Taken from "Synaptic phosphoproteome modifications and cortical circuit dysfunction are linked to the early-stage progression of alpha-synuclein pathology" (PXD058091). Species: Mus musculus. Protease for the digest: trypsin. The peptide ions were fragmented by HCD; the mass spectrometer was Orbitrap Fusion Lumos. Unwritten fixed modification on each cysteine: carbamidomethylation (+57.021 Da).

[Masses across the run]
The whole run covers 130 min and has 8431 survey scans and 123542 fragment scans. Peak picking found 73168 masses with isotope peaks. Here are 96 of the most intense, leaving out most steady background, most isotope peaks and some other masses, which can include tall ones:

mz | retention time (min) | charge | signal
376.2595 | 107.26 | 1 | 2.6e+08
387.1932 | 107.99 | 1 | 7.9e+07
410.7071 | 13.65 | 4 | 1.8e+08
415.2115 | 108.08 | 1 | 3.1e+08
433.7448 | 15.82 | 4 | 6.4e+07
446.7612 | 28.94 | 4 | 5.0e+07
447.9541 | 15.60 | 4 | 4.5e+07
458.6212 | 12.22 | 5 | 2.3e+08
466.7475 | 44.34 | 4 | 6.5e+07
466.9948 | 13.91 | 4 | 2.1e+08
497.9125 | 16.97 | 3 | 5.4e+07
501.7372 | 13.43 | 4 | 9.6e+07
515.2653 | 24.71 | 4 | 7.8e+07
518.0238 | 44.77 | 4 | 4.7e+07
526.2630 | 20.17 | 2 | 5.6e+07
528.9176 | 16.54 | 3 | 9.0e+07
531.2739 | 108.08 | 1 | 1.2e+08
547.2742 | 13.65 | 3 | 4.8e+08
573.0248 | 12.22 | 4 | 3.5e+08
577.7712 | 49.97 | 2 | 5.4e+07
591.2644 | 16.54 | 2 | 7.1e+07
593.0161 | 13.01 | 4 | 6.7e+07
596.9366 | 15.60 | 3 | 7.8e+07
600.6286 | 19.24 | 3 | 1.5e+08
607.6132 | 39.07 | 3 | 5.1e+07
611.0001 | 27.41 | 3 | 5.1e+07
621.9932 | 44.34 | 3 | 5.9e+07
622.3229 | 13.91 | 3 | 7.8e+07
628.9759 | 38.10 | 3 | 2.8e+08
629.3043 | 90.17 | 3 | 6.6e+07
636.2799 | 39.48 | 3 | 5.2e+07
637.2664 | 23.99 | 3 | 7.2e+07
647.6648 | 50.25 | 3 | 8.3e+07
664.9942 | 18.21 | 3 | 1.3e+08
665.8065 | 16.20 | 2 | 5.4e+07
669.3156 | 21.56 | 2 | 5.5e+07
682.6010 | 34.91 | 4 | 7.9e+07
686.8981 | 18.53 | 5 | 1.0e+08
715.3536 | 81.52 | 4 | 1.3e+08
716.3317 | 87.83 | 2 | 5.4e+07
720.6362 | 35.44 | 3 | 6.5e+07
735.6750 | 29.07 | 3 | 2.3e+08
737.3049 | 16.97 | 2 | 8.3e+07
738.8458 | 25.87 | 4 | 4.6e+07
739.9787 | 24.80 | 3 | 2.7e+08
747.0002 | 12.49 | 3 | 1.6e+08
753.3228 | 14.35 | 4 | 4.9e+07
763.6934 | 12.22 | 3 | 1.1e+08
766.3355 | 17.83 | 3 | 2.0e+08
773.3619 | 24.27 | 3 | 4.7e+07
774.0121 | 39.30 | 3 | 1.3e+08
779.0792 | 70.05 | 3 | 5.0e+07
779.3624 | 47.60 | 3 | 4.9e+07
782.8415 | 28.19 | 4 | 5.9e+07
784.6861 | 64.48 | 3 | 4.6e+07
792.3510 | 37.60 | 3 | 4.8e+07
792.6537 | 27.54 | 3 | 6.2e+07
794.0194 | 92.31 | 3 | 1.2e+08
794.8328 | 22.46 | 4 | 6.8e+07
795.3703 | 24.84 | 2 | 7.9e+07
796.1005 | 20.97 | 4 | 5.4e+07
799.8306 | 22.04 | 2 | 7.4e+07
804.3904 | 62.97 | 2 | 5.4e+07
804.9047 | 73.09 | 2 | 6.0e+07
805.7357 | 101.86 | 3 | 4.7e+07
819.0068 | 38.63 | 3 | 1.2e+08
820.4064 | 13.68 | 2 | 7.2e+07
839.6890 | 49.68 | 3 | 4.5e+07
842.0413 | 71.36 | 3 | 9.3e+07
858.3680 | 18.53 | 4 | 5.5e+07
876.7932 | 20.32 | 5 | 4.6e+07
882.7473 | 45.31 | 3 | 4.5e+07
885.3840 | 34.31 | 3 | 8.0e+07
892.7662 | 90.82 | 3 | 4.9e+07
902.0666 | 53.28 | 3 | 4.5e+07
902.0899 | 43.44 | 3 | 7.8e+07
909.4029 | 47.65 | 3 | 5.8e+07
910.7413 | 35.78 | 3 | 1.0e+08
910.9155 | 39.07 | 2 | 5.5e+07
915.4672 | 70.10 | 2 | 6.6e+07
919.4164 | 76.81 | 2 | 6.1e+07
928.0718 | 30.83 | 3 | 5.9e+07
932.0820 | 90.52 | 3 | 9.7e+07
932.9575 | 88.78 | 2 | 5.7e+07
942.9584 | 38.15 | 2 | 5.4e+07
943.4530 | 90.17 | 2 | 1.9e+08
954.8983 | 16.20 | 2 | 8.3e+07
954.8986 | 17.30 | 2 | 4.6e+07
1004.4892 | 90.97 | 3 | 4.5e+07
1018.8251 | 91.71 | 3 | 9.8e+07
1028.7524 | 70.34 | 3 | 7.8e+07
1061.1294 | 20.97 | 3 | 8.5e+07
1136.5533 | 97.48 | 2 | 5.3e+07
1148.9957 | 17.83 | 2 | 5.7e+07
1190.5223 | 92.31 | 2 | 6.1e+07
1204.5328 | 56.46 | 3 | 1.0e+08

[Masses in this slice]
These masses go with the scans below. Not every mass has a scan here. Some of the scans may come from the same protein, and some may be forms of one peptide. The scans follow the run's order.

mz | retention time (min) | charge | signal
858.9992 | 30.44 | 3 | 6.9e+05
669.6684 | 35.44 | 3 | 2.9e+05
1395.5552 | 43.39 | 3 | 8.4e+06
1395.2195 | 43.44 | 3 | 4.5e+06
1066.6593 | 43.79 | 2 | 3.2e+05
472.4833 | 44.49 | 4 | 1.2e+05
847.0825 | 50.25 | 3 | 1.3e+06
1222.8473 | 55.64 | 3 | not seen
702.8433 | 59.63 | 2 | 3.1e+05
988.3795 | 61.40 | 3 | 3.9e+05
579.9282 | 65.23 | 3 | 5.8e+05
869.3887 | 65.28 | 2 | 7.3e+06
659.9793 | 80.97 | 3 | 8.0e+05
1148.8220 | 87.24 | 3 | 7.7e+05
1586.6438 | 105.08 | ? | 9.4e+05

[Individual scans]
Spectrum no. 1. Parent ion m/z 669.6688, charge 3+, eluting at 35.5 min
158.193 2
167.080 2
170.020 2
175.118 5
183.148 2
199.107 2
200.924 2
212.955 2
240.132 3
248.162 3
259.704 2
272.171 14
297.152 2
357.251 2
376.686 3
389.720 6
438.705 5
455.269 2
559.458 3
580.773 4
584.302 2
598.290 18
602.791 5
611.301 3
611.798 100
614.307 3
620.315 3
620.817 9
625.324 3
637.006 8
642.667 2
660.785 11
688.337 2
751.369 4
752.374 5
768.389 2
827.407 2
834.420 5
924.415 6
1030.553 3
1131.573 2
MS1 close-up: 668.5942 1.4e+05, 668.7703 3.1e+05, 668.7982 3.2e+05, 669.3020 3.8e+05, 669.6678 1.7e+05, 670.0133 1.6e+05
Assignments: 357.251 y3+, 834.420 y8+, 1030.553 y10+, 1131.573 y11+, 297.152 b4++, 438.705 b7++, 248.162 b4-H3PO4++, 389.720 b7-H3PO4++, 637.006 p-H3PO4+++
What it could be:
* RRIS[+79.9663]PADTPVSESSSPLK 0.90

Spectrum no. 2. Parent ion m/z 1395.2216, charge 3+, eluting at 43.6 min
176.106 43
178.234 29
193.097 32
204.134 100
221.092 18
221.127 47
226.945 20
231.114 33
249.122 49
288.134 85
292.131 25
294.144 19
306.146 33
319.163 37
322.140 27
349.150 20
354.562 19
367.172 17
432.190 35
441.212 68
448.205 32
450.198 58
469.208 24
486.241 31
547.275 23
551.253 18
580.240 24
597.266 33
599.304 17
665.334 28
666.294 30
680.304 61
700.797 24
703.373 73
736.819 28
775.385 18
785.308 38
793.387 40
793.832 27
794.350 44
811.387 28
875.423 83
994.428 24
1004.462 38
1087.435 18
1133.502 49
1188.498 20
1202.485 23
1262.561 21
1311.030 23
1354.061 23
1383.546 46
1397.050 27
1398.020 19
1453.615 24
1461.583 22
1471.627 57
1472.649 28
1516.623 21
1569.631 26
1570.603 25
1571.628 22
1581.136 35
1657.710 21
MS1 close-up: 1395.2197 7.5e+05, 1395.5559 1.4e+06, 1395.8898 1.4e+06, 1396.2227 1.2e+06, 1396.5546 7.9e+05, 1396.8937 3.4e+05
Assignments: 204.134 y2+, 319.163 y3+, 448.205 y4+, 547.275 y5+, 703.373 y6+, 875.423 y8+, 1004.462 y9+, 1133.502 y10+, 1262.561 y11+, 249.122 b2+, 306.146 b3+, 469.208 b4+, 597.266 b5+, 811.387 b7+, 666.294 y12-H3PO4++, 1569.631 y14-H3PO4+, 785.308 y14-H3PO4++, 231.114 b2-H2O+, 288.134 b3-H2O+, 580.240 b5-NH3+, 680.304 b6-H2O+, 793.387 b7-H2O+, 221.127 a2+, 441.212 a4+, 193.097 internal GY-CO, 221.092 internal GY, 292.131 internal YQ, 322.140 internal TGY, 349.150 internal GYQ, 450.198 internal TGYQ
What it could be:
* FTGYQTIQQQSSSETEGEGGNTADAS[+79.9663]S[+79.9663]EEEGDRVEDGK 0.45

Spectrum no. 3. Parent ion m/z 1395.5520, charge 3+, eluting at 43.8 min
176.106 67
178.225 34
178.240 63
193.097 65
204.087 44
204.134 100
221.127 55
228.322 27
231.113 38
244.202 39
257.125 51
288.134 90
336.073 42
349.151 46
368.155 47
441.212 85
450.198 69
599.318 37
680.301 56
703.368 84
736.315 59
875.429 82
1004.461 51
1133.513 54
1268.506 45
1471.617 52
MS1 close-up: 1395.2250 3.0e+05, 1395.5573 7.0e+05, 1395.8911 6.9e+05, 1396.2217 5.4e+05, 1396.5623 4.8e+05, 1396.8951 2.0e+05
Assignments: none
What it could be: none found

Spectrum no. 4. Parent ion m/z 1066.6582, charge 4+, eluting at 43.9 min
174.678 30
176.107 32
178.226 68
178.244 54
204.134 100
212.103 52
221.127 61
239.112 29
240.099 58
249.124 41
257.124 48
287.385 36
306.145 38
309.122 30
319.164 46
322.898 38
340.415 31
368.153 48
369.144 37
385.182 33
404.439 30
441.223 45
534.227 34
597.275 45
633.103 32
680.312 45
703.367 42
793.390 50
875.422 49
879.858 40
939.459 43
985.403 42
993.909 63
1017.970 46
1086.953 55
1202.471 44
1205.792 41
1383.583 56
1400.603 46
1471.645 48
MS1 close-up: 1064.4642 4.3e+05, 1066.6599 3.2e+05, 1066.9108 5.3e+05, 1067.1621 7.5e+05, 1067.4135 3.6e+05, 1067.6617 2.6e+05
Assignments: none
What it could be: unknown

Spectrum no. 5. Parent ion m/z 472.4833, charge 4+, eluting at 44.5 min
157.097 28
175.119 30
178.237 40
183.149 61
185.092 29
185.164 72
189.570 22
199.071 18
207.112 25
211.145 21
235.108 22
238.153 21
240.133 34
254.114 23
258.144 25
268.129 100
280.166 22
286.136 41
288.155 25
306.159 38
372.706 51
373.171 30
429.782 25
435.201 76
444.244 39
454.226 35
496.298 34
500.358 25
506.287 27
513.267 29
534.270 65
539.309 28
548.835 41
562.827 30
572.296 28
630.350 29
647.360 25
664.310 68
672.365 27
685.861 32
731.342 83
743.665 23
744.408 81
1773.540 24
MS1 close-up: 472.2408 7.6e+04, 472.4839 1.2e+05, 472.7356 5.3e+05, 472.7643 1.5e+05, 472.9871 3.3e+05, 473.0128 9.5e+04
Assignments: 175.119 y1+, 306.159 y2+, 435.201 y3+, 534.270 y4+, 647.360 y5+, 744.408 y6+, 372.706 y6++, 685.861 y12-H3PO4++
What it could be:
* AAYLKDGS[+79.9663]KEPIVEMR 0.85
* AAY[+79.9663]LKDGSKEPIVEMR 0.05

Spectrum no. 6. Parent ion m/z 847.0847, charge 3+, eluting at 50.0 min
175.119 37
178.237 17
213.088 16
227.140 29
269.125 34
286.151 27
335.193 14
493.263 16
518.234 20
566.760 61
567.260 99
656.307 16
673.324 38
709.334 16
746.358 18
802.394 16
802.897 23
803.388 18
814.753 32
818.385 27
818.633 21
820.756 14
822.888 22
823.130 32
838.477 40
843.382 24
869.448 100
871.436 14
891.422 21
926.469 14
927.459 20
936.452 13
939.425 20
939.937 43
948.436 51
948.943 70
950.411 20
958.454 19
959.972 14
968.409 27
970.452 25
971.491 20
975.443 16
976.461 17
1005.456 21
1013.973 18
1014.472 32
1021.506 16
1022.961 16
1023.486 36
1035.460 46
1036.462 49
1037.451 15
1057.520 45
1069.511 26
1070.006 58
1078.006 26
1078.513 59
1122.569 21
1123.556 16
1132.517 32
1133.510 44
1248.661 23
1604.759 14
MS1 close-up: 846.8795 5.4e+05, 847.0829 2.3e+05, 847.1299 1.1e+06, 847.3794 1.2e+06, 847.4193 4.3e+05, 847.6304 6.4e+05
Assignments: 175.119 y1+, 673.324 y6+, 869.448 y8+, 1057.520 y10+, 802.394 y16++, 227.140 b2+, 936.452 b8+, 838.477 b8-H3PO4+, 802.897 y16++ isotope
What it could be:
* [+42.0106]-ALVTVSRS[+79.9663]PPASGHSTPVGPTQDR 0.35
* [+42.0106]-ALVT[+79.9663]VSRSPPASGHSTPVGPTQDR 0.35
* [+42.0106]-ALVTVS[+79.9663]RSPPASGHSTPVGPTQDR 0.15

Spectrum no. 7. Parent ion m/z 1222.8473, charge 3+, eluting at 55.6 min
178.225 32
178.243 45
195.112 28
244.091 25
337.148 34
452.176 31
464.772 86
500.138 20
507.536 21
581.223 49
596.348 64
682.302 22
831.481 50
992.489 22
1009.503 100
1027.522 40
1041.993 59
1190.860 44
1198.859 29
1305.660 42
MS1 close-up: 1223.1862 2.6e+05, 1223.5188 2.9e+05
Assignments: 596.348 y6+, 1009.503 y10+, 1041.993 y20++, 337.148 b3+, 452.176 b4+, 581.223 b5+, 992.489 y10-NH3+, 244.091 internal QD
What it could be:
* [-17.0265]-QPQDEFYDQAS[+79.9663]PDKRTEADGNSDPNSDGPLGPR 0.50
* [-17.0265]-QPQDEFY[+79.9663]DQASPDKRTEADGNSDPNSDGPLGPR 0.05

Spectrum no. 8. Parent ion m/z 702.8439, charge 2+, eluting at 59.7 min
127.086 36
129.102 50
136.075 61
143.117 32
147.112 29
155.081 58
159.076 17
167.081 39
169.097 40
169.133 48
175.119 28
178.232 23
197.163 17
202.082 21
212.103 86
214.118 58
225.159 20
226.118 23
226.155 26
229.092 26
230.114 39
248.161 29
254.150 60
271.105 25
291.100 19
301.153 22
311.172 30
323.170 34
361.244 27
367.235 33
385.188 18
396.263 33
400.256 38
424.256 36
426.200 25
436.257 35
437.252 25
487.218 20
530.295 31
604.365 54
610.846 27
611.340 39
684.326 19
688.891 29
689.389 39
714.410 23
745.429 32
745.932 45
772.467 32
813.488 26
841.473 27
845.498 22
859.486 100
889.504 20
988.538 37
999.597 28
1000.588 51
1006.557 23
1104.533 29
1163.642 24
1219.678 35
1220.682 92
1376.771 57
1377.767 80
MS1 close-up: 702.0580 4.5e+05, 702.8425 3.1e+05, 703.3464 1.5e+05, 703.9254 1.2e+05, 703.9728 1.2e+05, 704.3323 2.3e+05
Assignments: 147.112 y1+, 248.161 y2+, 361.244 y3+, 604.365 y6+, 1104.533 y10+, 159.076 b2+, 230.114 b3+, 301.153 b4+, 129.102 y1-H2O+, 859.486 y9-H3PO4+, 1006.557 y10-H3PO4+, 212.103 b3-H2O+
What it could be:
* ASAAFSS[+79.9663]VGSVITK 0.85
* ASAAFS[+79.9663]SVGSVITK 0.15

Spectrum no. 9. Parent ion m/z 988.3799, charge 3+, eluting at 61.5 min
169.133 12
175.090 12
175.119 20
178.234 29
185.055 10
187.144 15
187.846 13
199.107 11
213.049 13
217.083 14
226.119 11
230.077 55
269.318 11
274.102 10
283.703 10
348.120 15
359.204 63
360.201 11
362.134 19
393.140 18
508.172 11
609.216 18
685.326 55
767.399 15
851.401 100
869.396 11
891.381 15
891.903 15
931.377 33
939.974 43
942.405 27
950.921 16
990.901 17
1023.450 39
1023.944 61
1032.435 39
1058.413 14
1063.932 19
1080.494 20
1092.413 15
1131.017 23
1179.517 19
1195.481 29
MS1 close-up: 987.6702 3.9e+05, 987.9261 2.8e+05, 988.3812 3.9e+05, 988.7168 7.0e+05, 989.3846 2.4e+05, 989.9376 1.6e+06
Assignments: 175.119 y1+, 359.204 y3+, 685.326 y6+, 230.077 b2+, 393.140 b3+, 508.172 b4+, 609.216 b5+, 851.401 y8-H3PO4+, 990.901 y17-H3PO4++, 213.049 b2-NH3+, 217.083 internal DT
What it could be:
* DNYDTIYTGCDMDRLT[+79.9663]PS[+79.9663]PNDSPR 0.65
* DNYDTIYT[+79.9663]GCDMDRLTPS[+79.9663]PNDSPR 0.10
* DNYDTIY[+79.9663]TGCDMDRLTPS[+79.9663]PNDSPR 0.05
* DNYDT[+79.9663]IYTGCDMDRLTPS[+79.9663]PNDSPR 0.05

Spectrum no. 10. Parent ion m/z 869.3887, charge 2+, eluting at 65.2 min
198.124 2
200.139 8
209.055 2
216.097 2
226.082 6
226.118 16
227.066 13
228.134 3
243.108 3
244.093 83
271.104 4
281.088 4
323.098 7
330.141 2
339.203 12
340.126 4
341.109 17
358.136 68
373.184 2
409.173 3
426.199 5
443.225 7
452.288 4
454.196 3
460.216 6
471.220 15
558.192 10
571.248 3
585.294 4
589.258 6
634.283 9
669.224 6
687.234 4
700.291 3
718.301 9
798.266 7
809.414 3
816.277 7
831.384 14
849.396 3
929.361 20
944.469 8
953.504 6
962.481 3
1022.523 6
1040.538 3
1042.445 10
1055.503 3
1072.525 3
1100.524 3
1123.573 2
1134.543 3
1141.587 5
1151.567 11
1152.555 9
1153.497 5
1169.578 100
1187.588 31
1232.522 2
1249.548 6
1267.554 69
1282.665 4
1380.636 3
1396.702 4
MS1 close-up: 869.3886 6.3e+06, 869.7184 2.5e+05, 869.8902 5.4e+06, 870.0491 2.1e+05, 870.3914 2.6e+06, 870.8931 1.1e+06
Assignments: 558.192 y4+, 687.234 y5+, 816.277 y6+, 929.361 y7+, 1042.445 y8+, 1267.554 y10+, 634.283 y10++, 1380.636 y11+, 244.093 b2+, 358.136 b3+, 471.220 b4+, 809.414 b7+, 373.184 y3-H3PO4+, 460.216 y4-H3PO4+, 589.258 y5-H3PO4+, 669.224 y5-H2O+, 718.301 y6-H3PO4+, 798.266 y6-H2O+, 831.384 y7-H3PO4+, 944.469 y8-H3PO4+, 1072.525 y9-H3PO4+, 1169.578 y10-H3PO4+, 1249.548 y10-H2O+, 585.294 y10-H3PO4++, 1282.665 y11-H3PO4+, 1396.702 y12-H3PO4+, 226.082 b2-H2O+, 227.066 b2-NH3+, 340.126 b3-H2O+, 341.109 b3-NH3+, 454.196 b4-NH3+, 216.097 a2+, 330.141 a3+, 443.225 a4+, 198.124 internal PQ-CO, 200.139 internal NL-CO, 226.118 internal PQ, 228.134 internal NL, 243.108 internal QN, 339.203 internal LPQ, 452.288 internal LPQI
What it could be:
* DQNLPQILEESRS[+79.9663]E 0.90
* DQNLPQILEES[+79.9663]RSE 0.10

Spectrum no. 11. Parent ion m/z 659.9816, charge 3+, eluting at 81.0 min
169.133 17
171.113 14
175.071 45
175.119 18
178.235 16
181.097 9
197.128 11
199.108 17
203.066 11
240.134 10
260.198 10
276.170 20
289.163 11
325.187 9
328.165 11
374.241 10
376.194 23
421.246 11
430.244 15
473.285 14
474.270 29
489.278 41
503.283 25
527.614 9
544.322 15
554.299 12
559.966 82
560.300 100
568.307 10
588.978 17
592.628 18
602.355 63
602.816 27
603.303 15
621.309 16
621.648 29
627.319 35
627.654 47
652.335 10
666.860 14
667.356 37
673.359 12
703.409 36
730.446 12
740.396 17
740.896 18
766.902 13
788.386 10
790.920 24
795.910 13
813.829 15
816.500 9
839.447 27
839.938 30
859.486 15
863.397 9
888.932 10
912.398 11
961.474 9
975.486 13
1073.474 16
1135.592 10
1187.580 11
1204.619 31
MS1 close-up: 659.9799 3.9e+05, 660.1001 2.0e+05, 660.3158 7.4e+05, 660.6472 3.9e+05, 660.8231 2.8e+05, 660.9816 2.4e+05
Assignments: 260.198 y2+, 374.241 y3+, 503.283 y4+, 602.355 y5+, 730.446 y6+, 859.486 y7+, 430.244 y7++, 1135.592 y9+, 568.307 y9++, 592.628 y14+++, 421.246 y7-H2O++, 1204.619 y10-H3PO4+, 602.816 y10-H3PO4++, 666.860 y11-H3PO4++, 740.396 y12-H3PO4++, 790.920 y13-H3PO4++, 839.447 y14-H3PO4++, 474.270 internal PTFK, 667.356 y11-H3PO4++ isotope, 740.896 y12-H3PO4++ isotope
What it could be:
* NSPTFKS[+79.9663]FEEKVENLK via the M+1 peak 0.75

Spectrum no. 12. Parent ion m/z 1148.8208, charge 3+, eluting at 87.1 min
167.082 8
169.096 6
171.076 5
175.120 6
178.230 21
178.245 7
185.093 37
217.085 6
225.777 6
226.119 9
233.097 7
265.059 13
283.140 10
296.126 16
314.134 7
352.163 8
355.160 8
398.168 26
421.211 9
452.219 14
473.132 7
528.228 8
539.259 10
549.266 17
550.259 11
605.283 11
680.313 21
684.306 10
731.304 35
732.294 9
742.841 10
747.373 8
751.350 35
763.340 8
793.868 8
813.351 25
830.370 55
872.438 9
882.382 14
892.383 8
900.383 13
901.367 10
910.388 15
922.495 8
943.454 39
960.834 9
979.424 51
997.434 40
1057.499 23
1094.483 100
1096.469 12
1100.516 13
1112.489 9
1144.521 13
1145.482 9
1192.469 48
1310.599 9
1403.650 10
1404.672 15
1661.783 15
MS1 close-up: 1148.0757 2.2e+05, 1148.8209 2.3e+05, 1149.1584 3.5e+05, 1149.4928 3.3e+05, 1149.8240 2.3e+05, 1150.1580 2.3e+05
Assignments: 1192.469 y10+, 169.096 b2+, 226.119 b3+, 283.140 b4+, 398.168 b5+, 731.304 b8+, 830.370 b9+, 943.454 b10+, 1057.499 b11+, 1144.521 b12+, 185.093 y2-H3PO4+, 265.059 y2-H2O+, 314.134 y3-H3PO4+, 900.383 y8-H3PO4+, 997.434 y9-H3PO4+, 1094.483 y10-H3PO4+, 233.097 internal TM, 355.160 internal PEQ, 421.211 internal EPPP, 452.219 internal PPEQ, 549.266 internal PPPEQ, 680.313 internal PPPEQM, 684.306 internal PPEQMT
What it could be:
* PAGGDFGEVLNSTANATSTMTTEPPPEQMTES[+79.9663]P 0.90

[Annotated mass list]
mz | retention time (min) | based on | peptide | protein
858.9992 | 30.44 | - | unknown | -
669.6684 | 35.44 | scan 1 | RRIS[+79.9663]PADTPVSESSSPLK | Tbr1
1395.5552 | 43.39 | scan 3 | unknown | -
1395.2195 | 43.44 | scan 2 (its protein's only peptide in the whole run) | FTGYQTIQQQSSSETEGEGGNTADAS[+79.9663]S[+79.9663]EEEGDRVEDGK (only a guess) | Hdgfl3, if the peptide is right (rests on one peptide)
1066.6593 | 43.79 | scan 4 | unknown | -
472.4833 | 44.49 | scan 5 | AAYLKDGS[+79.9663]KEPIVEMR (site uncertain) | Ncam2
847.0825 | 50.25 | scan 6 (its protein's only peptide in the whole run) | [+42.0106]-ALVTVSRS[+79.9663]PPASGHSTPVGPTQDR (site uncertain) | Ssh3 (rests on one peptide)
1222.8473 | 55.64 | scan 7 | [-17.0265]-QPQDEFYDQAS[+79.9663]PDKRTEADGNSDPNSDGPLGPR (uncertain) | Pcdh9, if the peptide is right
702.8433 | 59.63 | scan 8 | ASAAFSS[+79.9663]VGSVITK (site uncertain) | Tpd52 (or a close relative)
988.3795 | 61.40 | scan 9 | DNYDTIYTGCDMDRLT[+79.9663]PS[+79.9663]PNDSPR (site uncertain) | Tbr1
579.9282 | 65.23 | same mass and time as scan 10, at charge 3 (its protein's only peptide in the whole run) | DQNLPQILEESRS[+79.9663]E (site uncertain) | Cntnap1 (rests on one peptide)
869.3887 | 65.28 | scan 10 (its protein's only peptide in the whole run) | DQNLPQILEESRS[+79.9663]E (site uncertain) | Cntnap1 (rests on one peptide)
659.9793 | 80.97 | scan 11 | NSPTFKS[+79.9663]FEEKVENLK via the M+1 peak (uncertain) | Tpd52 (or a close relative), if the peptide is right
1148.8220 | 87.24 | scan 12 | PAGGDFGEVLNSTANATSTMTTEPPPEQMTES[+79.9663]P | Tpd52 (or a close relative)
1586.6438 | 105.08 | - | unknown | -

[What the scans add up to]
- Scans 1 and 9: 2 peptides of T-box brain protein 1 (Tbr1, Q64336). These scans cover residues 393-416 and 637-654 of its 681 residues.
- Scans 8 and 12: 2 peptides of Isoform 3 of Tumor protein D52 (Tpd52, Q62393-3). These scans cover residues 110-123 and 167-199 of its 199 residues. Each could also come from a close relative. Scan 11 may belong here too.